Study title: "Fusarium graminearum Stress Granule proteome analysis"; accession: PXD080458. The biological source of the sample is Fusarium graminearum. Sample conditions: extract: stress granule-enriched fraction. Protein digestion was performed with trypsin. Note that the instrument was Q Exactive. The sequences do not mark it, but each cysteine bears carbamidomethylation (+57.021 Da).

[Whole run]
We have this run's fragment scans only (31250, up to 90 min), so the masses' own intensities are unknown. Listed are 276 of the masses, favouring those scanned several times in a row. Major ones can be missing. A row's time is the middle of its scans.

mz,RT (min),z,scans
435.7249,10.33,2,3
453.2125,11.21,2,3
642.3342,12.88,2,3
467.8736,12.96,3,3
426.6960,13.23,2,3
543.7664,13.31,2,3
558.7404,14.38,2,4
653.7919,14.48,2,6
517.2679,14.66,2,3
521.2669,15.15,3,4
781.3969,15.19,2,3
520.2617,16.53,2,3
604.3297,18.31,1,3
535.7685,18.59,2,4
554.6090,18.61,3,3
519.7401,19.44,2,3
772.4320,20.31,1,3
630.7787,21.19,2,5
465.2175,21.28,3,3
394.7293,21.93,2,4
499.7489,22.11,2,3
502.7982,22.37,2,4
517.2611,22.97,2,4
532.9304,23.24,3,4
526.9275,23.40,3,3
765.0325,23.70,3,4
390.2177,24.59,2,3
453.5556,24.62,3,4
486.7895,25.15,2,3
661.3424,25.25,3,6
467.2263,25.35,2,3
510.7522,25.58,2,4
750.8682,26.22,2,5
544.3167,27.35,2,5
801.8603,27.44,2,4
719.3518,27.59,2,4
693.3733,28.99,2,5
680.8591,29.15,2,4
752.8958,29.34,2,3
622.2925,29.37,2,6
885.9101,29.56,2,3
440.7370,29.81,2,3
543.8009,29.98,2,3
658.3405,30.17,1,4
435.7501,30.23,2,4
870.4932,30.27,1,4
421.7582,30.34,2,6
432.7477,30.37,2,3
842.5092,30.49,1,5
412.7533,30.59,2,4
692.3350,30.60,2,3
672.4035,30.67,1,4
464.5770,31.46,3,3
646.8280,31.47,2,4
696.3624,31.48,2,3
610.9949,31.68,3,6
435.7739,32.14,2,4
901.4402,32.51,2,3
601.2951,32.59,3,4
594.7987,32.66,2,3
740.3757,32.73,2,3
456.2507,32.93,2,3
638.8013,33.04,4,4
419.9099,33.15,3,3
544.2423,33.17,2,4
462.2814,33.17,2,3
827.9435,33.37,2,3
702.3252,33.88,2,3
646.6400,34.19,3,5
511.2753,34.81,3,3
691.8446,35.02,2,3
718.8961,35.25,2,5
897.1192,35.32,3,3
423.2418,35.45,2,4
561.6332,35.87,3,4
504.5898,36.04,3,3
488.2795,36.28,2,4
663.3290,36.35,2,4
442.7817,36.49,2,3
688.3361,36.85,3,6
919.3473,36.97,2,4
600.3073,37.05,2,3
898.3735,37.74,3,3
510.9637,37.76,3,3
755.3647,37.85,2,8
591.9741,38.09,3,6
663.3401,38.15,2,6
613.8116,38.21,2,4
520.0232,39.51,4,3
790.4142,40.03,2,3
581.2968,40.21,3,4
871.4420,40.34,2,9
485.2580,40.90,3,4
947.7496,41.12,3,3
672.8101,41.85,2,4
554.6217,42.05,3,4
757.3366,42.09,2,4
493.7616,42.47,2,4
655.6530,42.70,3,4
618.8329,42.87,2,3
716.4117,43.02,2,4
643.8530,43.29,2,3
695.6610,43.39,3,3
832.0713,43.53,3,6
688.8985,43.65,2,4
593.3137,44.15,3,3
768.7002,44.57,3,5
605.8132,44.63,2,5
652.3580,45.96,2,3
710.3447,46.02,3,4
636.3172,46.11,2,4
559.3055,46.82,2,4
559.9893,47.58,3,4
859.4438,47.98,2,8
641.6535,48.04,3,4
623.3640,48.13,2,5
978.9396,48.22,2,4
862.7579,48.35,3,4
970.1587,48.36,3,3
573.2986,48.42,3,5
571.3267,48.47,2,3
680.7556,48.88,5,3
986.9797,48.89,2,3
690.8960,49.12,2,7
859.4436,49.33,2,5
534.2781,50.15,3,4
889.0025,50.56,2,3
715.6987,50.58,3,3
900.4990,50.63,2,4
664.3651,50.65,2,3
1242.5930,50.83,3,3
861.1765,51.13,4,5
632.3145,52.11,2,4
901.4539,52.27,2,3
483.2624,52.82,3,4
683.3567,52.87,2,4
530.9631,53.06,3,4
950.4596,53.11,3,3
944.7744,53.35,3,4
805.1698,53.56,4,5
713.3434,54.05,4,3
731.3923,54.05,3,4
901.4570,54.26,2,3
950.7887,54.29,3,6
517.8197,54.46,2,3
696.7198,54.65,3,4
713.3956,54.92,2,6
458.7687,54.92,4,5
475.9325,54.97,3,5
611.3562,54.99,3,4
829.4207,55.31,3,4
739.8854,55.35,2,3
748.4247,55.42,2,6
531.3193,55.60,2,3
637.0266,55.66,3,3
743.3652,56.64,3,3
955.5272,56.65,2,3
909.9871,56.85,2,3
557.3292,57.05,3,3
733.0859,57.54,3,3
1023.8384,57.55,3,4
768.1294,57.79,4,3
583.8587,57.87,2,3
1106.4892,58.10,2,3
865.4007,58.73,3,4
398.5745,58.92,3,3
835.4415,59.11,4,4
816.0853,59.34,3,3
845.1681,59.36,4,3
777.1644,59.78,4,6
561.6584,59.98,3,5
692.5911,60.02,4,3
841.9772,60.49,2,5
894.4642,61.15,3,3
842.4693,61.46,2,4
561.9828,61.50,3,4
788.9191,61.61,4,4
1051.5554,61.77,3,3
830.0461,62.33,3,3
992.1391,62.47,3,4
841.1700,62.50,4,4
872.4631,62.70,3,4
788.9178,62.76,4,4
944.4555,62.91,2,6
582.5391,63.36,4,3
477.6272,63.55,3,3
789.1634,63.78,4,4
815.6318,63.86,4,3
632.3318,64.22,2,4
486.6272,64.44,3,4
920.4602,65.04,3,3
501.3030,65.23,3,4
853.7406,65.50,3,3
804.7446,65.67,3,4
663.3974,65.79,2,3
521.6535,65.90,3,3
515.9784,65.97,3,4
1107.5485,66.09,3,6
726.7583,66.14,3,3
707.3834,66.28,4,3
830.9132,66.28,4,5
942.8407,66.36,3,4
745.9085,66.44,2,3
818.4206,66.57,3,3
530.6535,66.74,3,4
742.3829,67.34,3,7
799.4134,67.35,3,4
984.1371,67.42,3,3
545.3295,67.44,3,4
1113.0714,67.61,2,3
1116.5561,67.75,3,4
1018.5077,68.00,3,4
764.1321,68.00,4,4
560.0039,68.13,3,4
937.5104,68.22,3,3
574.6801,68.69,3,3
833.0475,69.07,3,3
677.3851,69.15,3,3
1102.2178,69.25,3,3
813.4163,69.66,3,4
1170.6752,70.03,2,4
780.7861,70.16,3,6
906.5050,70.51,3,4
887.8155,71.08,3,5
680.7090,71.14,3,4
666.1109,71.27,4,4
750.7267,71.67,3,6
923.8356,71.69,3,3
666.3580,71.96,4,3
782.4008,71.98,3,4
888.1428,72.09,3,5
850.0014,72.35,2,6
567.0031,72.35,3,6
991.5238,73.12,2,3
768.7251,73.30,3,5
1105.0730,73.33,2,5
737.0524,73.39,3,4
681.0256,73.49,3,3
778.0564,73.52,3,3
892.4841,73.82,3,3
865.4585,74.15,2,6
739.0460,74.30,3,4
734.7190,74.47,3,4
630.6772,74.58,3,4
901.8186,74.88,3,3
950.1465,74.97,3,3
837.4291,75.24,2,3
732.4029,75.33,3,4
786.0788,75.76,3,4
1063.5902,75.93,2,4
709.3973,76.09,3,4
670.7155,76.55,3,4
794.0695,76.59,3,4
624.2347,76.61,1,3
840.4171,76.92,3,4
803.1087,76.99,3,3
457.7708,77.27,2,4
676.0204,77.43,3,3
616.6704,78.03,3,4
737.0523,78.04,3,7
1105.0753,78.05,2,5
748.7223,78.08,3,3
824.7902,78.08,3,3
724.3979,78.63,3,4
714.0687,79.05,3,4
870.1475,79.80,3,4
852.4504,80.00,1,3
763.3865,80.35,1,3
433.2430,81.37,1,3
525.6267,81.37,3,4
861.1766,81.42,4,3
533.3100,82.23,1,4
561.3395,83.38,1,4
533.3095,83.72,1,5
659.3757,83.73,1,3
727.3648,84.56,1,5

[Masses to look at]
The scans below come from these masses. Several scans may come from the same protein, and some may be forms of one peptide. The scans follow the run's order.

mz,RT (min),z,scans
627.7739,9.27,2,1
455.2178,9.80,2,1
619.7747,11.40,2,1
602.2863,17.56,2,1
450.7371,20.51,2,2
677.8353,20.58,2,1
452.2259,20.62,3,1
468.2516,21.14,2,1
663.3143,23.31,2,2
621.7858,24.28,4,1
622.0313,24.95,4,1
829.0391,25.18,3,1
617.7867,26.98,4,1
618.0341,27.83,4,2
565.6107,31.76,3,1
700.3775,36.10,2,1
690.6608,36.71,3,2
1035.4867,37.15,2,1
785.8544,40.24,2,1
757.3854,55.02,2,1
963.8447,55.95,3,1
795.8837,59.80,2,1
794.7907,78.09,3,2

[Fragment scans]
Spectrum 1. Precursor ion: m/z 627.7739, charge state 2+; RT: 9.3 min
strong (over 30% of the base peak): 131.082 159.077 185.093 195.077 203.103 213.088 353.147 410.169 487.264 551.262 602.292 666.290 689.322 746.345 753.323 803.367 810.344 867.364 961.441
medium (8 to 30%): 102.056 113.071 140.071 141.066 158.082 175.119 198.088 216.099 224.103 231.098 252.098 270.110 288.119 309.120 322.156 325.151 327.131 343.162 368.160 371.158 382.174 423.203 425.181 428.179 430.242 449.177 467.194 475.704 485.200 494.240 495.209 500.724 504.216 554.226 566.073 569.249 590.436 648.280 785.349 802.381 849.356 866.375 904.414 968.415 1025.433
Rank 1: ETGTGGSNGATM(+15.99)R (near certain)
Fragment matches: 487.26 = y5-CH4SO+; 551.26 = y5+; 213.09 = b2-H2O+; 203.10 = a2+; 371.16 = b4-H2O+; 175.12 = y1+; 504.22 = y11-NH3++; 231.10 = b2+; 423.20 = y3+; 494.24 = y4+; 270.11 = b3-H2O+; 198.09 = internal-GTG-H2O; 368.16 = y7-NH3++; 216.10 = internal-GTG; 485.20 = b6-H2O+; 425.18 = y9-NH3++; 849.36 = y9-NH3+; 428.18 = b5-H2O+; 866.38 = y9+; 102.06 = a1+; 802.38 = y9-CH4SO+; 475.70 = y10-NH3++; 648.28 = y6-NH3+; 322.16 = y2+; 430.24 = y4-CH4SO+; 288.12 = b3+

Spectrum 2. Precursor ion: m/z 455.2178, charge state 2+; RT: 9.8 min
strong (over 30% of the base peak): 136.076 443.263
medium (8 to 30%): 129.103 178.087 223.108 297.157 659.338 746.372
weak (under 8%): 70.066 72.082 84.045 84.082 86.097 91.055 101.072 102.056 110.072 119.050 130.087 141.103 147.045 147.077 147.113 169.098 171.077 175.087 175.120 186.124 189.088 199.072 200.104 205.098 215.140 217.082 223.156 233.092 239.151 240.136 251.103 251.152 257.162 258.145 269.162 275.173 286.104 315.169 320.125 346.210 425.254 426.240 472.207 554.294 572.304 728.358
Rank 1: YSSEPAQK (near certain)
Fragment matches: 136.08 = immonium Y; 443.26 = y4+; 223.11 = a2+; 297.16 = internal-PAQ; 129.10 = y1-H2O+; 746.37 = y7+; 659.34 = y6+; 251.10 = b2+; 84.08 = immonium K-NH3; 70.07 = immonium P; 275.17 = y2+; 258.15 = y2-NH3+; 147.11 = y1+; 257.16 = y2-H2O+; 102.06 = immonium E; 84.05 = immonium E-H2O; 554.29 = y5-H2O+; 233.09 = b2-H2O+; 169.10 = internal-PA; 346.21 = y3+; 101.07 = immonium Q; 426.24 = y4-NH3+; 572.30 = y5+; 130.09 = y1-NH3+; 320.13 = b3-H2O+; 217.08 = internal-SE; 199.07 = internal-SE-H2O; 189.09 = internal-SE-CO; 425.25 = y4-H2O+; 141.10 = internal-PA-CO; 728.36 = y7-H2O+; 200.10 = internal-AQ

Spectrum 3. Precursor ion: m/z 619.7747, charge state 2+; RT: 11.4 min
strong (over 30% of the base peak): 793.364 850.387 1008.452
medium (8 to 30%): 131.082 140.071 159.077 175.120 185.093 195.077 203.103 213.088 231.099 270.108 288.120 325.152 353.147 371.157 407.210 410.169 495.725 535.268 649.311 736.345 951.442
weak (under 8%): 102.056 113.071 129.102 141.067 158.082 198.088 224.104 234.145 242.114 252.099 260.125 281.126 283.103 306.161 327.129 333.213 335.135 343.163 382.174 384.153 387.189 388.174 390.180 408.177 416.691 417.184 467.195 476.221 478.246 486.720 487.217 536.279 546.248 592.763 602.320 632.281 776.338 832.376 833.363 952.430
Against scan 1, this peptide measures about 16.00 Da lighter. Recurring here: scan 1's b2+, b3+ and y1+. Shifted by that mass: that scan's y2+ to 306.16, y3+ to 407.21, y4+ to 478.25, y5+ to 535.27, y9+ to 850.39.
Rank 1: ETGTGGSNGATMR (near certain)
Fragment matches: 850.39 = y9+; 793.36 = y8+; 1008.45 = y11+; 736.35 = y7+; 535.27 = y5+; 649.31 = y6+; 131.08 = internal-TG-CO; 203.10 = a2+; 288.12 = b3+; 407.21 = y3+; 159.08 = internal-TG; 175.12 = y1+; 371.16 = b4-H2O+; 270.11 = b3-H2O+; 213.09 = b2-H2O+; 951.44 = y10+; 495.73 = y11-H2O++; 231.10 = b2+; 306.16 = y2+; 102.06 = a1+; 833.36 = y9-NH3+; 478.25 = y4+; 832.38 = y9-H2O+; 776.34 = y8-NH3+; 416.69 = y9-H2O++; 476.22 = y10++; 141.07 = internal-TG-H2O; 417.18 = y9-NH3++; 546.25 = y12-H2O++; 390.18 = y3-NH3+; 260.13 = a3+; 632.28 = y6-NH3+

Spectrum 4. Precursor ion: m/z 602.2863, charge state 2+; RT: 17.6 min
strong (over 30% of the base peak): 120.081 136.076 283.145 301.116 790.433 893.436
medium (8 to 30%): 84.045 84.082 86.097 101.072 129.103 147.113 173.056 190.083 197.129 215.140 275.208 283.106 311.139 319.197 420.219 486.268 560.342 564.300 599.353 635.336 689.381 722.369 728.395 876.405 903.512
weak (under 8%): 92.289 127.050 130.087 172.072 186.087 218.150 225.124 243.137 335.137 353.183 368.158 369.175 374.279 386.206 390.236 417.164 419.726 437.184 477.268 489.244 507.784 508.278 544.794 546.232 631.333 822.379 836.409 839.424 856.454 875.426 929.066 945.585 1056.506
Rank 1: FYGNSASSATAK (near certain)
Fragment matches: 120.08 = immonium F; 136.08 = immonium Y; 283.15 = a2+; 893.44 = y10+; 129.10 = y1-H2O+; 147.11 = y1+; 722.37 = y8+; 876.41 = y10-NH3+; 311.14 = b2+; 319.20 = y3+; 564.30 = y6+; 84.08 = immonium K-NH3; 635.34 = y7+; 477.27 = y5+; 172.07 = internal-GN; 218.15 = y2+; 836.41 = y9+; 875.43 = y10-H2O+; 1056.51 = y11+; 390.24 = y4+; 130.09 = y1-NH3+; 335.14 = internal-YGN; 368.16 = b3+

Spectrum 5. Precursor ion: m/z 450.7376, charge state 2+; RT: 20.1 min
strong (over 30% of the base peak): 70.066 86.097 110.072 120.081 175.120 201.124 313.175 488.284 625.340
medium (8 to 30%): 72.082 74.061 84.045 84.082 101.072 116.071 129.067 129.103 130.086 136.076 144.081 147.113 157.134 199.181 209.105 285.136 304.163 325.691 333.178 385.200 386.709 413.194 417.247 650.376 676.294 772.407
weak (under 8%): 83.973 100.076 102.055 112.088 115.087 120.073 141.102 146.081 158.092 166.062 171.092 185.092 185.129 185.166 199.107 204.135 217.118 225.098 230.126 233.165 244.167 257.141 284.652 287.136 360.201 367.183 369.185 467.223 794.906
Rank 1: GAFHAIER (near certain)
Fragment matches: 110.07 = immonium H; 86.10 = immonium L/I; 120.08 = immonium F; 488.28 = y4+; 313.18 = y5++; 175.12 = y1+; 625.34 = y5+; 157.13 = internal-AI-CO; 417.25 = y3+; 386.71 = y6++; 101.07 = a2+; 772.41 = y6+; 84.05 = immonium E-H2O; 129.07 = b2+; 304.16 = y2+; 209.11 = internal-HA; 285.14 = internal-FH; 385.20 = a4+; 413.19 = b4+; 185.13 = internal-AI; 158.09 = y1-NH3+; 257.14 = internal-FH-CO; 102.06 = immonium E; 287.14 = y2-NH3+; 112.09 = immonium R-NH3

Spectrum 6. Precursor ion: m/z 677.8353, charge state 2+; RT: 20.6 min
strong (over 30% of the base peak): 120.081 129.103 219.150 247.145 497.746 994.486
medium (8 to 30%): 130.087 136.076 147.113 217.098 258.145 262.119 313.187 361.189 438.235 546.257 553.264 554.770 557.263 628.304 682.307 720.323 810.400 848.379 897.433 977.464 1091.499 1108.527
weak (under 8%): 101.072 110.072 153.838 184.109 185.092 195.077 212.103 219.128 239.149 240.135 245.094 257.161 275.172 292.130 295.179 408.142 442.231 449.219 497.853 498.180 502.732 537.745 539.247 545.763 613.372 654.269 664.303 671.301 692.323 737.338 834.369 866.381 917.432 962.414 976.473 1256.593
Rank 1: VFNPSKEDYQK (near certain)
Fragment matches: 219.15 = a2+; 120.08 = immonium F; 994.49 = y8+; 247.15 = b2+; 497.75 = y8++; 129.10 = y1-H2O+; 147.11 = y1+; 262.12 = internal-FN; 1108.53 = y9+; 682.31 = y5+; 554.77 = y9++; 720.32 = internal-PSKEDY; 130.09 = y1-NH3+; 438.24 = y3+; 897.43 = y7+; 361.19 = b3+; 546.26 = y9-NH3++; 553.26 = y4+; 810.40 = y6+; 258.15 = y2-NH3+; 977.46 = y8-NH3+; 313.19 = internal-PSK; 1091.50 = y9-NH3+; 136.08 = immonium Y; 628.30 = y10++; 101.07 = immonium Q; 257.16 = y2-H2O+; 917.43 = b8+; 976.47 = y8-H2O+; 185.09 = internal-PS; 275.17 = y2+; 664.30 = y5-H2O+; 212.10 = internal-NP; 442.23 = internal-PSKE; 292.13 = internal-YQ; 545.76 = y9-H2O++; 408.14 = internal-EDY; 449.22 = y7++; 295.18 = internal-PSK-H2O; 184.11 = internal-NP-CO

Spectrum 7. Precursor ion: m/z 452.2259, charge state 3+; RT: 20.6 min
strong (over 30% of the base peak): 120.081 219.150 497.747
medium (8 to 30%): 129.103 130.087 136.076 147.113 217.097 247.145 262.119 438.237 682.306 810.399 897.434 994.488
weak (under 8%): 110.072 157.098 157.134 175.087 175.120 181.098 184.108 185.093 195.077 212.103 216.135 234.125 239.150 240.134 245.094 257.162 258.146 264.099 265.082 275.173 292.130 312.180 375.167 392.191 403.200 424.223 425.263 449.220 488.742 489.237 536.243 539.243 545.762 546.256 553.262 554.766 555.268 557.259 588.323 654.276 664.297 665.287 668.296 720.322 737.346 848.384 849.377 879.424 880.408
The same neutral mass as scan 6, at another charge and at about the same time. Shared peaks include scan 6's y4+, y5+, y6+, y7+, y7++, y8+, y8++ and y9++.
Rank 1: VFNPSKEDYQK (near certain)
Fragment matches: 120.08 = immonium F; 219.15 = a2+; 497.75 = y8++; 129.10 = y1-H2O+; 994.49 = y8+; 897.43 = y7+; 682.31 = y5+; 147.11 = y1+; 136.08 = immonium Y; 262.12 = internal-FN; 810.40 = y6+; 247.15 = b2+; 438.24 = y3+; 130.09 = y1-NH3+; 258.15 = y2-NH3+; 553.26 = y4+; 557.26 = internal-PSKED; 216.14 = internal-SK; 157.10 = internal-PS-CO; 720.32 = internal-PSKEDY; 292.13 = internal-YQ; 489.24 = y8-NH3++; 546.26 = y9-NH3++; 257.16 = y2-H2O+; 234.13 = internal-FN-CO; 449.22 = y7++; 664.30 = y5-H2O+; 185.09 = internal-PS; 212.10 = internal-NP; 488.74 = y8-H2O++; 555.27 = y9++ 13C; 275.17 = y2+; 665.29 = y5-NH3+; 554.77 = y9++; 184.11 = internal-NP-CO; 880.41 = y7-NH3+; 545.76 = y9-H2O++; 879.42 = y7-H2O+

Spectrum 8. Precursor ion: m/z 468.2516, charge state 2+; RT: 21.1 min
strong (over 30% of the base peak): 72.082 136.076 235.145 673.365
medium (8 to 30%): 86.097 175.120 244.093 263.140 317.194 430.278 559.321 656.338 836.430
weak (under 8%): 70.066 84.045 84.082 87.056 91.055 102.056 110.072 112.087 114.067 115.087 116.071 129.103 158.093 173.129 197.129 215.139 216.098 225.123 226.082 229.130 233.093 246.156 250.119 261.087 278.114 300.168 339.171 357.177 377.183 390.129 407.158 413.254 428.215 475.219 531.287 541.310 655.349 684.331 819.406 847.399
Rank 1: VYNEIAAR (near certain)
Fragment matches: 136.08 = immonium Y; 673.37 = y6+; 72.08 = immonium V; 235.15 = a2+; 430.28 = y4+; 317.19 = y3+; 559.32 = y5+; 836.43 = y7+; 175.12 = y1+; 244.09 = internal-NE; 656.34 = y6-NH3+; 86.10 = immonium L/I; 263.14 = b2+; 246.16 = y2+; 300.17 = y3-NH3+; 357.18 = internal-NEI; 278.11 = internal-YN; 87.06 = immonium N; 407.16 = internal-YNE; 229.13 = y2-NH3+; 819.41 = y7-NH3+; 216.10 = internal-NE-CO; 158.09 = y1-NH3+; 377.18 = b3+; 541.31 = y5-H2O+; 226.08 = internal-NE-H2O; 102.06 = immonium E; 428.22 = internal-NEIA; 84.05 = immonium E-H2O; 655.35 = y6-H2O+; 413.25 = y4-NH3+; 112.09 = immonium R-NH3; 250.12 = internal-YN-CO

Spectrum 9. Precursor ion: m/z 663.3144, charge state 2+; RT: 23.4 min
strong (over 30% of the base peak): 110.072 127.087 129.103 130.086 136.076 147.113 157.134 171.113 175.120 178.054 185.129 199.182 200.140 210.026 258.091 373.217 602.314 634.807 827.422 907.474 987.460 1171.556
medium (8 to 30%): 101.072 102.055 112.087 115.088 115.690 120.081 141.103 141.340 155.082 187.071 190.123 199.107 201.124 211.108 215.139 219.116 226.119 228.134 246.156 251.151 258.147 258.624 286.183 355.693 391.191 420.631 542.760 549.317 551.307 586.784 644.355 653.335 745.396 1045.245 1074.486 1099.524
Rank 1: none found

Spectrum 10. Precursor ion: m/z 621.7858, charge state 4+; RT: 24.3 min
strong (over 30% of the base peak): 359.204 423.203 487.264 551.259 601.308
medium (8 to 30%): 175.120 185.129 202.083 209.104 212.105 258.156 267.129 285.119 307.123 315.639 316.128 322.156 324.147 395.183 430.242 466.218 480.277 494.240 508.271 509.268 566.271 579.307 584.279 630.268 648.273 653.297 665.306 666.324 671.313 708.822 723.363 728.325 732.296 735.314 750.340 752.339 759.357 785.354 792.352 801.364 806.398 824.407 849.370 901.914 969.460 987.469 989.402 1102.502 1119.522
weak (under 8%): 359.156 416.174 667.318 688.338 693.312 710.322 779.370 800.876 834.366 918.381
Against scan 1, the neutral mass is about 1229.58 Da heavier. Shared peaks include scan 1's y1+, y2+, y3+, y4+ and y5+.
Rank 1: LAWHASGTYDKETGTGGSNGATM(+15.99)R (near certain)
Fragment matches: 423.20 = y3+; 551.26 = y5+; 487.26 = y5-CH4SO+; 359.20 = y3-CH4SO+; 601.31 = y6-CH4SO+; 579.31 = b5+; 494.24 = y4+; 430.24 = y4-CH4SO+; 665.31 = y6+; 824.41 = b8+; 324.15 = y6-H2O++; 1102.50 = b10+; 508.27 = b4+; 175.12 = y1+; 671.31 = b12-H2O++; 648.27 = y6-NH3+; 395.18 = internal-AWH; 735.31 = y7-NH3+; 480.28 = a4+; 806.40 = b8-H2O+; 322.16 = y2+; 209.10 = internal-HA; 987.47 = b9+; 185.13 = b2+; 202.08 = internal-SN; 723.36 = b7+; 316.13 = internal-GGSN; 801.36 = b15-NH3++; 752.34 = y7+; 258.16 = y2-CH4SO+; 759.36 = b14++; 466.22 = internal-AWHA; 969.46 = b9-H2O+; 212.11 = y3++; 267.13 = y5-H2O++; 688.34 = y7-CH4SO+; 800.88 = b15-H2O++

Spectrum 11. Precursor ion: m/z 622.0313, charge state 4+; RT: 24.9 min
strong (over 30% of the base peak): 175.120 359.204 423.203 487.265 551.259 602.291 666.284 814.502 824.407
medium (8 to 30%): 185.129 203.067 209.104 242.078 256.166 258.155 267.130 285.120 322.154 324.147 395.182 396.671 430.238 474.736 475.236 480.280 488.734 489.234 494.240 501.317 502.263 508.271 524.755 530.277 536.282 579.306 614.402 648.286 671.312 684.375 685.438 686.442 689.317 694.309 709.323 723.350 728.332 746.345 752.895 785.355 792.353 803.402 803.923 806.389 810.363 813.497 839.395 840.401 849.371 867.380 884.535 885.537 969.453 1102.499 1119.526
Compared with scan 10, this peptide measures about 0.98 Da heavier. The peaks in common include scan 10's b7+, b8+, b10+, y1+, y2+, y3+, y4+ and y5+. Moved by the same mass: that scan's y6+ to 666.28.
Rank 1: LAWHASGTYDKETGTGGSN(+0.98)GATM(+15.99)R (very likely)
Fragment matches: 487.27 = y5-CH4SO+; 551.26 = y5+; 423.20 = y3+; 359.20 = y3-CH4SO+; 666.28 = y6+; 602.29 = y6-CH4SO+; 175.12 = y1+; 824.41 = b8+; 494.24 = y4+; 1102.50 = b10+; 579.31 = b5+; 430.24 = y4-CH4SO+; 508.27 = b4+; 806.39 = b8-H2O+; 322.15 = y2+; 671.31 = b12-H2O++; 395.18 = internal-AWH; 267.13 = y5-H2O++; 185.13 = b2+; 746.35 = y8-CH4SO+; 723.35 = b7+; 396.67 = y8-H2O++; 648.29 = y6-H2O+; 258.16 = y2-CH4SO+; 969.45 = b9-H2O+

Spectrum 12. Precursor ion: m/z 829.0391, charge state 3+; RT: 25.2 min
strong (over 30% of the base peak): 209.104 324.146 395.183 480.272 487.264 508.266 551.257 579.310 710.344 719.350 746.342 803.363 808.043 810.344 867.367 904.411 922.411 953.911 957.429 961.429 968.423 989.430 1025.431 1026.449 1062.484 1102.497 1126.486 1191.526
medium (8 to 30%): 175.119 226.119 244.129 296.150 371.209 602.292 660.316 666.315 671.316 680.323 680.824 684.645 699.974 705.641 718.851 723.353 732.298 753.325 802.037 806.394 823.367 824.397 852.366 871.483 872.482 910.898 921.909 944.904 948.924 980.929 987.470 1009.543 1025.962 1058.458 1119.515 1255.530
Same neutral mass as scan 11, at another charge and at about the same time. Recurring here: scan 11's b4+, b5+, b7+, b8+, b10+, y1+ and y5+.
Rank 1: LAWHASGTYDKETGTGGSN(+0.98)GATM(+15.99)R (near certain)
Fragment matches: 487.26 = y5-CH4SO+; 551.26 = y5+; 803.36 = y9-CH4SO+; 867.37 = y9+; 989.43 = y20++; 1062.48 = y12-CH4SO+; 1126.49 = y12+; 1025.43 = y11+; 579.31 = b5+; 508.27 = b4+; 1102.50 = b10+; 957.43 = y20-CH4SO++; 480.27 = a4+; 953.91 = y19++; 922.41 = y19-CH4SO++ 13C; 1191.53 = y13-CH4SO+; 968.42 = y10+; 746.34 = y8-CH4SO+; 904.41 = y10-CH4SO+; 810.34 = y8+; 395.18 = internal-AWH; 175.12 = y1+; 921.91 = y19-CH4SO++; 1255.53 = y13+; 823.37 = precursor-NH3+++; 602.29 = y6-CH4SO+; 680.82 = b12++ 13C; 705.64 = y21+++; 680.32 = b12++; 806.39 = b8-H2O+; 980.93 = y20-NH3++; 753.33 = y7+; 987.47 = b9+; 671.32 = b12-H2O++; 944.90 = y19-H2O++; 723.35 = b7+; 371.21 = b3+; 824.40 = b8+

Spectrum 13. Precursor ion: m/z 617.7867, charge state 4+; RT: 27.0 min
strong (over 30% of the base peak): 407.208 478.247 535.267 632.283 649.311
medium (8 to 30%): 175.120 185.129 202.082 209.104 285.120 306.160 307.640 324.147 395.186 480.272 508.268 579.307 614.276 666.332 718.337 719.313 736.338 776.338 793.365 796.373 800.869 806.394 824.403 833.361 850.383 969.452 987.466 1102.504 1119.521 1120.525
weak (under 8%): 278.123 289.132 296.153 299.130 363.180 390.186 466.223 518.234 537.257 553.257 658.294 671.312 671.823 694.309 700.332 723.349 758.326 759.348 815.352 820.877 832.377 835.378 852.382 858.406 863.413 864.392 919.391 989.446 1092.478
Compared with scan 10, this peptide measures about 16.00 Da lighter. The peaks in common include scan 10's b4+, b5+, b7+, b8+, b9+, b10+, b14++ and y1+. Moved by the same mass: scan 10's y2+ to 306.16, y3+ to 407.21, y4+ to 478.25, y5+ to 535.27, y6+ to 649.31.
Rank 1: LAWHASGTYDKETGTGGSNGATMR (near certain)
Fragment matches: 535.27 = y5+; 407.21 = y3+; 649.31 = y6+; 478.25 = y4+; 632.28 = y6-NH3+; 175.12 = y1+; 324.15 = internal-WH; 719.31 = y7-NH3+; 833.36 = y9-NH3+; 1102.50 = b10+; 579.31 = b5+; 306.16 = y2+; 806.39 = b8-H2O+; 508.27 = b4+; 395.19 = internal-AWH; 824.40 = b8+; 776.34 = y8-NH3+; 666.33 = b6+; 209.10 = internal-HA; 736.34 = y7+; 185.13 = b2+; 987.47 = b9+; 480.27 = a4+; 969.45 = b9-H2O+; 202.08 = internal-SN; 850.38 = y9+; 718.34 = y7-H2O+; 793.37 = y8+; 800.87 = b15-H2O++; 1092.48 = y12-NH3+; 289.13 = y2-NH3+; 296.15 = internal-WH-CO; 723.35 = b7+; 390.19 = y3-NH3+; 759.35 = b14++; 518.23 = y5-NH3+; 832.38 = y9-H2O+; 671.31 = b12-H2O++; 466.22 = internal-AWHA; 864.39 = y17-H2O++

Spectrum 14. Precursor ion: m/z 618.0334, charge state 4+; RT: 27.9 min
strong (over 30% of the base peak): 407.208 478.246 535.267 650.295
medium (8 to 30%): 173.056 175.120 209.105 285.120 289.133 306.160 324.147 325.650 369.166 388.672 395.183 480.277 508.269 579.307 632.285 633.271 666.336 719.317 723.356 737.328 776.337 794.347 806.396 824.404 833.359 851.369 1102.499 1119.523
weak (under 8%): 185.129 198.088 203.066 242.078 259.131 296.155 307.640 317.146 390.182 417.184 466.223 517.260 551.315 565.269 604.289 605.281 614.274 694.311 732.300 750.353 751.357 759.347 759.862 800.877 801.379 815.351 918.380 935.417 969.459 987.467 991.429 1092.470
Compared with scan 13, this peptide measures about 0.99 Da heavier. Shared peaks include that scan's b8+, b9+, b10+, y1+, y2+, y3+, y4+ and y5+. Moved by the same mass: scan 13's y6+ to 650.30, y7+ to 737.33, y8+ to 794.35, y9+ to 851.37.
Rank 1: LAWHASGTYDKETGTGGSN(+0.98)GATMR (near certain)
Fragment matches: 535.27 = y5+; 650.30 = y6+; 407.21 = y3+; 478.25 = y4+; 737.33 = y7+; 175.12 = y1+; 324.15 = internal-WH; 579.31 = b5+; 306.16 = y2+; 508.27 = b4+; 1102.50 = b10+; 824.40 = b8+; 806.40 = b8-H2O+; 632.29 = y6-H2O+; 395.18 = internal-AWH; 388.67 = y8-H2O++; 833.36 = y9-H2O+; 633.27 = y6-NH3+; 209.11 = internal-HA; 851.37 = y9+; 666.34 = b6+; 369.17 = y7++; 719.32 = y7-H2O+; 794.35 = y8+; 173.06 = internal-N(+0.98)G; 289.13 = y2-NH3+; 325.65 = y6++; 776.34 = y8-H2O+; 723.36 = b7+; 185.13 = b2+; 987.47 = b9+; 969.46 = b9-H2O+; 390.18 = y3-NH3+; 991.43 = y11-H2O+; 517.26 = y5-H2O+; 801.38 = b15-H2O++ 13C; 203.07 = internal-SN(+0.98); 259.13 = y5-H2O++; 466.22 = internal-AWHA; 1092.47 = y12-H2O+; 417.18 = y9-H2O++; 317.15 = internal-ASGT; 750.35 = b14-H2O++; 800.88 = b15-H2O++

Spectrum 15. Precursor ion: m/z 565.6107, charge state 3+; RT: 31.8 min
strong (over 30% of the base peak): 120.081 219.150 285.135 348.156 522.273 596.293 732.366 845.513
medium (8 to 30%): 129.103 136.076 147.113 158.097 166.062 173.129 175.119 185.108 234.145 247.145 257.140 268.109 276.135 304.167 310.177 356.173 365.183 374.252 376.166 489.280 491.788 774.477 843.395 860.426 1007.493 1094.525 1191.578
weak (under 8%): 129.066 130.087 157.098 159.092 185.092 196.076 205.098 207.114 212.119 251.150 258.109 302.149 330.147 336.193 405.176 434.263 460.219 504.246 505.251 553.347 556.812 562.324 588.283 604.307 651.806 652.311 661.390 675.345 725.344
Rank 1: VFGAEPSFQGADDAKR (near certain)
Fragment matches: 120.08 = immonium F; 732.37 = y7+; 596.29 = y11++; 219.15 = a2+; 1191.58 = y11+; 175.12 = y1+; 247.15 = b2+; 860.43 = y8+; 843.40 = y8-NH3+; 1094.53 = y10+; 489.28 = y4+; 374.25 = y3+; 1007.49 = y9+; 276.14 = internal-FGA; 304.17 = b3+; 652.31 = y12-H2O++ 13C; 651.81 = y12-H2O++; 675.35 = y6+; 604.31 = y5+; 504.25 = b5+; 460.22 = internal-PSFQ; 258.11 = internal-GAE; 588.28 = internal-PSFQGA; 405.18 = internal-FGAE

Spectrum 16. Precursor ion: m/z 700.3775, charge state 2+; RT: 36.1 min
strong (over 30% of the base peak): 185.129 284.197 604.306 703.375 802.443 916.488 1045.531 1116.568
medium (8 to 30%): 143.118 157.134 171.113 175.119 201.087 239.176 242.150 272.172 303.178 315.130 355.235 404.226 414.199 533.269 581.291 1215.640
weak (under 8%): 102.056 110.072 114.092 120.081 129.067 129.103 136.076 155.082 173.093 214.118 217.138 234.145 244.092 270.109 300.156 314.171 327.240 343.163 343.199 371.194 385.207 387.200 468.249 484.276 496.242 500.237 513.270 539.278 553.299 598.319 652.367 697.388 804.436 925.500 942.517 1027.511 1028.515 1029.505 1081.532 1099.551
Rank 1: LAVAENVVAETGAR (near certain)
Fragment matches: 703.38 = y7+; 185.13 = b2+; 1116.57 = y11+; 604.31 = y6+; 916.49 = y9+; 1045.53 = y10+; 284.20 = b3+; 802.44 = y8+; 157.13 = a2+; 404.23 = y4+; 171.11 = internal-AV; 1215.64 = y12+; 201.09 = internal-AE; 533.27 = y5+; 175.12 = y1+; 414.20 = internal-VAEN; 143.12 = internal-AV-CO; 315.13 = internal-AEN; 303.18 = y3+; 581.29 = b6-NH3+; 242.15 = internal-AVA; 355.24 = b4+; 697.39 = b7+; 173.09 = internal-AE-CO; 300.16 = internal-VAE; 598.32 = b6+; 244.09 = internal-EN; 1099.55 = y11-NH3+; 327.24 = a4+; 484.28 = b5+; 1027.51 = y10-H2O+; 102.06 = immonium E; 343.16 = internal-ENV; 214.12 = internal-NV; 371.19 = internal-AVAE; 387.20 = y4-NH3+; 129.07 = internal-GA

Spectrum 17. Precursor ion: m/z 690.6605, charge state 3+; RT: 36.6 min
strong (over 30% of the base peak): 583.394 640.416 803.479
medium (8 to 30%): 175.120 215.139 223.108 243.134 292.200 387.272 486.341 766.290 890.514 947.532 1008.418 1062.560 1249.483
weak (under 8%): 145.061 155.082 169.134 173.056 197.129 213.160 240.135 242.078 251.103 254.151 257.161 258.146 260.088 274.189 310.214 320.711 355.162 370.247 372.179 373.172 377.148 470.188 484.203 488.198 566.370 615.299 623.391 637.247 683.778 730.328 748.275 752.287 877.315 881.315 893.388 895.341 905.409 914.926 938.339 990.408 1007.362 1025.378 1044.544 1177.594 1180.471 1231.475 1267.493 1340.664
Rank 1: LEEKDDYDDGSYGPVLVR (near certain)
Fragment matches: 640.42 = y6+; 583.39 = y5+; 803.48 = y7+; 215.14 = a2+; 890.51 = y8+; 292.20 = y5++; 387.27 = y3+; 1062.56 = y10+; 243.13 = b2+; 947.53 = y9+; 1008.42 = b8+; 486.34 = y4+; 175.12 = y1+; 223.11 = internal-SY-CO; 1249.48 = b11-H2O+; 730.33 = b6+; 274.19 = y2+; 893.39 = b7+; 1177.59 = y11+; 1267.49 = b11+; 240.14 = internal-EK-H2O; 169.13 = internal-PV-CO; 197.13 = internal-PV; 155.08 = internal-GP; 254.15 = internal-GPV; 623.39 = y6-NH3+; 320.71 = y6++; 242.08 = internal-DGS-H2O; 258.15 = internal-EK; 145.06 = internal-GS; 1044.54 = y10-H2O+; 251.10 = internal-SY; 257.16 = y2-NH3+; 990.41 = b8-H2O+; 372.18 = b3+; 1180.47 = b10+; 373.17 = internal-EKD; 488.20 = internal-EKDD; 260.09 = internal-DGS; 370.25 = y3-NH3+; 566.37 = y5-NH3+; 615.30 = b5+; 213.16 = internal-VL; 310.21 = internal-PVL; 173.06 = internal-DG; 355.16 = internal-EKD-H2O

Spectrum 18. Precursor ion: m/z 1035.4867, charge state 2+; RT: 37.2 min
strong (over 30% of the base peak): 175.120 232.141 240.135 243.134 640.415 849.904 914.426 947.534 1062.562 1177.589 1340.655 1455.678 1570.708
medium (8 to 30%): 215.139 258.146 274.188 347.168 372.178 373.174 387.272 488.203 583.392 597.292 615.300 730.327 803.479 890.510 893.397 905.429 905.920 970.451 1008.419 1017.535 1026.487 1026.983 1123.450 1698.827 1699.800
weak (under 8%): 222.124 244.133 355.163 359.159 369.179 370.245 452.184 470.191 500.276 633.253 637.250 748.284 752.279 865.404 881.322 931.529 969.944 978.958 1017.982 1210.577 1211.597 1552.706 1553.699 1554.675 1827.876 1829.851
Same neutral mass as scan 17, at another charge. The peaks in common include scan 17's y3+, y5+, y6+, y7+, y8+, y9+, y10+ and y11+.
Rank 1: LEEKDDYDDGSYGPVLVR (near certain)
Fragment matches: 947.53 = y9+; 1570.71 = y14+; 1177.59 = y11+; 1062.56 = y10+; 1340.66 = y12+; 240.14 = internal-EK-H2O; 1455.68 = y13+; 640.42 = y6+; 849.90 = y15++; 243.13 = b2+; 175.12 = y1+; 914.43 = y16++; 215.14 = a2+; 803.48 = y7+; 615.30 = b5+; 583.39 = y5+; 387.27 = y3+; 730.33 = b6+; 274.19 = y2+; 1026.98 = precursor-NH3++; 1123.45 = b9+; 890.51 = y8+; 905.43 = y16-H2O++; 1008.42 = b8+; 258.15 = internal-EK; 372.18 = b3+; 905.92 = y16-NH3++; 1026.49 = precursor-H2O++; 373.17 = internal-EKD; 970.45 = y17-H2O++ 13C; 488.20 = internal-EKDD; 597.29 = b5-H2O+; 893.40 = b7+; 978.96 = y17++; 969.94 = y17-H2O++; 1553.70 = y14-H2O+ 13C; 355.16 = internal-EKD-H2O; 359.16 = internal-KDD; 500.28 = b4+; 1552.71 = y14-H2O+; 370.25 = y3-NH3+

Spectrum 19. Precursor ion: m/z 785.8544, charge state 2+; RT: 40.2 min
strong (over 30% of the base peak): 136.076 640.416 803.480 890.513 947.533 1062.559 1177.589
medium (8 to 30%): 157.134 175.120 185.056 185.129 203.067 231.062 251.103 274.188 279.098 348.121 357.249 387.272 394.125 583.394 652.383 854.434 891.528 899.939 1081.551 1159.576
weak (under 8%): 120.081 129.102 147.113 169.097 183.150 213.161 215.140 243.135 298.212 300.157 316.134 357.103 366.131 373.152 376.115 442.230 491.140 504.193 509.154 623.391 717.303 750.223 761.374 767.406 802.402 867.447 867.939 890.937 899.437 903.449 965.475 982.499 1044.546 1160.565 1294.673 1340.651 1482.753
Relative to scan 18, this peptide measures about 499.26 Da lighter. Shared peaks include that scan's y5+, y6+, y7+, y8+, y9+, y10+, y11+ and y12+. Shifted by that mass: that scan's b6+ to 231.06 (b2+ here), b7+ to 394.13 (b3+ here), b8+ to 509.15 (b4+ here).
Rank 1: DDYDDGSYGPVLVR (near certain)
Fragment matches: 136.08 = immonium Y; 640.42 = y6+; 947.53 = y9+; 803.48 = y7+; 1062.56 = y10+; 1177.59 = y11+; 890.51 = y8+; 583.39 = y5+; 175.12 = y1+; 231.06 = b2+; 387.27 = y3+; 394.13 = b3+; 279.10 = internal-DY; 274.19 = y2+; 203.07 = a2+; 251.10 = internal-SY; 1159.58 = y11-H2O+; 509.15 = b4+; 750.22 = b7-H2O+; 623.39 = y6-NH3+; 376.12 = b3-H2O+; 1340.65 = y12+; 1044.55 = y10-H2O+; 213.16 = internal-VL; 1160.57 = y11-NH3+; 491.14 = b4-H2O+; 366.13 = a3+

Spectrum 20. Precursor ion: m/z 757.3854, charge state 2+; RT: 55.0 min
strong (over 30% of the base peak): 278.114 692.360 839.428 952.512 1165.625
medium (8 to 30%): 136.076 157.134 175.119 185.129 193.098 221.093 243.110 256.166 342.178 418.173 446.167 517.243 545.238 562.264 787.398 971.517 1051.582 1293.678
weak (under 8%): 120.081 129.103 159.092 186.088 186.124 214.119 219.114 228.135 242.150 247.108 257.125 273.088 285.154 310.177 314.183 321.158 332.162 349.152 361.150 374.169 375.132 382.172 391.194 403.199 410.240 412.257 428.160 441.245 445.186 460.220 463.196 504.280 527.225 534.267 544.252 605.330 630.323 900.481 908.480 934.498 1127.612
Rank 1: GYGANVIFSTLTDR (near certain)
Fragment matches: 952.51 = y8+; 839.43 = y7+; 1165.63 = y10+; 692.36 = y6+; 278.11 = b3+; 175.12 = y1+; 1051.58 = y9+; 193.10 = a2+; 446.17 = b5-NH3+; 136.08 = immonium Y; 545.24 = b6-NH3+; 221.09 = b2+; 243.11 = internal-GAN; 1293.68 = y12+; 562.26 = b6+; 342.18 = internal-GANV; 605.33 = y5+; 214.12 = internal-NV; 504.28 = y4+; 120.08 = immonium F; 321.16 = a4+; 186.09 = internal-AN; 391.19 = y3+; 349.15 = b4+; 186.12 = internal-NV-CO; 534.27 = a6+; 285.15 = internal-ANV; 934.50 = y8-H2O+; 374.17 = y3-NH3+; 445.19 = b5-H2O+; 463.20 = b5+; 544.25 = b6-H2O+

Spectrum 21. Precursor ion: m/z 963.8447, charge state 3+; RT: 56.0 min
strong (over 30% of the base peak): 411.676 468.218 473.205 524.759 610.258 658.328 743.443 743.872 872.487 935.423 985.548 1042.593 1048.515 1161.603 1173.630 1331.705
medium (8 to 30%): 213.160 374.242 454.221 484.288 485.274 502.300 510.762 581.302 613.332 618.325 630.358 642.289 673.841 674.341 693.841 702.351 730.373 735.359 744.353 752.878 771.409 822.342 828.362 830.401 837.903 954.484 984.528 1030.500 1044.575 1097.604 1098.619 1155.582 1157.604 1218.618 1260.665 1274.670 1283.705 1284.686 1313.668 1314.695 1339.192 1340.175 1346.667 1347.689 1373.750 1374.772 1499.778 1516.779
Rank 1: LVPPYDHPDIILGQGTMGLELQQQVK (near certain)
Fragment matches: 1042.59 = y9+; 872.49 = y7+; 1331.71 = y12+; 1173.63 = y10+; 743.44 = y6+; 473.21 = internal-PPYD; 502.30 = y4+; 630.36 = y5+; 1516.78 = y14+; 771.41 = b14-NH3++; 1339.19 = y24++; 1274.67 = y11+; 213.16 = b2+; 613.33 = y5-NH3+; 485.27 = y4-NH3+; 484.29 = y8-H2O++; 1260.67 = b11+; 374.24 = y3+; 1373.75 = b12+

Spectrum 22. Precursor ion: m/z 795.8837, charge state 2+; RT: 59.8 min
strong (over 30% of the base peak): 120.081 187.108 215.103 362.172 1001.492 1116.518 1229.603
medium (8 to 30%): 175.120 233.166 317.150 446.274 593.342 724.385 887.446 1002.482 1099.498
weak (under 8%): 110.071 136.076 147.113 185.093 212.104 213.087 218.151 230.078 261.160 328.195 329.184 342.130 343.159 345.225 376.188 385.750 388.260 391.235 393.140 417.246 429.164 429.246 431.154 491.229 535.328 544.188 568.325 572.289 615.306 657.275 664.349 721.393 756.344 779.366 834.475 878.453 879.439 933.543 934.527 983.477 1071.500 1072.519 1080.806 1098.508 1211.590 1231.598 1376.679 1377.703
Rank 1: unknown
Seems to contain ions of: DPESDLVLADFGIAK [z=2] - 147.11 = y1+; 213.09 = b2+; 218.15 = y2+; 342.13 = b3+; 429.16 = b4+; 535.33 = y5+; 544.19 = b5+; 657.28 = b6+; 721.39 = y7+; 756.34 = b7+; 834.48 = y8+; 933.54 = y9+

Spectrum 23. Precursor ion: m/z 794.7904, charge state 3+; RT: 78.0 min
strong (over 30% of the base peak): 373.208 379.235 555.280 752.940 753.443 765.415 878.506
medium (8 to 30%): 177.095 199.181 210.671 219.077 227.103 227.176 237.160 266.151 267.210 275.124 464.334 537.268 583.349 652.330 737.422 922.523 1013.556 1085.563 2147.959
Rank 1: unknown

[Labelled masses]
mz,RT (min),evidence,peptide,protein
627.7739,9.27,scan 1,ETGTGGSNGATM(+15.99)R,CCP1
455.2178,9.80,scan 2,YSSEPAQK,CCP1
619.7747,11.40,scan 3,ETGTGGSNGATMR,CCP1
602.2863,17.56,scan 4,FYGNSASSATAK,CCP1
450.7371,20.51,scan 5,GAFHAIER,Tryptophan synthase beta chain-like PALP domain-containing protein (A0A679PA77)
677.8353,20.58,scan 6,VFNPSKEDYQK,CCP1
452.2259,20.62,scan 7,VFNPSKEDYQK,CCP1
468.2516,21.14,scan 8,VYNEIAAR,CCP1
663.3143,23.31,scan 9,not assigned,-
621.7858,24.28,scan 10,LAWHASGTYDKETGTGGSNGATM(+15.99)R,CCP1
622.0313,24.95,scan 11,LAWHASGTYDKETGTGGSN(+0.98)GATM(+15.99)R,CCP1
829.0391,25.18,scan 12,LAWHASGTYDKETGTGGSN(+0.98)GATM(+15.99)R,CCP1
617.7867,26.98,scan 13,LAWHASGTYDKETGTGGSNGATMR,CCP1
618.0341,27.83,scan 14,LAWHASGTYDKETGTGGSN(+0.98)GATMR,CCP1
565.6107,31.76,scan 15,VFGAEPSFQGADDAKR,Tryptophan synthase beta chain-like PALP domain-containing protein (A0A679PA77)
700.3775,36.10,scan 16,LAVAENVVAETGAR,Tryptophan synthase beta chain-like PALP domain-containing protein (A0A679PA77)
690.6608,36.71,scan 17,LEEKDDYDDGSYGPVLVR,CCP1
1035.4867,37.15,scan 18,LEEKDDYDDGSYGPVLVR,CCP1
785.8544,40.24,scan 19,DDYDDGSYGPVLVR,CCP1
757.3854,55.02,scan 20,GYGANVIFSTLTDR,Tryptophan synthase beta chain-like PALP domain-containing protein (A0A679PA77)
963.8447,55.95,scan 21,LVPPYDHPDIILGQGTMGLELQQQVK,Tryptophan synthase beta chain-like PALP domain-containing protein (A0A679PA77)
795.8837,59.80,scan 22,not assigned,-
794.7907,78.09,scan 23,not assigned,-

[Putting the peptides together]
- Scans 1, 2, 3, 4, 6, 7, 8, 10, 11, 12, 13, 14, 17, 18 and 19: 8 peptides of Cytochrome c peroxidase, mitochondrial (CCP1, Q4ING3, Gibberella zeae). These scans cover residues 36-43 and 64-136 of its 358 residues.
- Scans 5, 15, 16, 20 and 21: 5 peptides of Tryptophan synthase beta chain-like PALP domain-containing protein (FUG_LOCUS133041, A0A679PA77, Gibberella zeae). These scans cover residues 83-90, 167-220 and 249-264 of its 384 residues.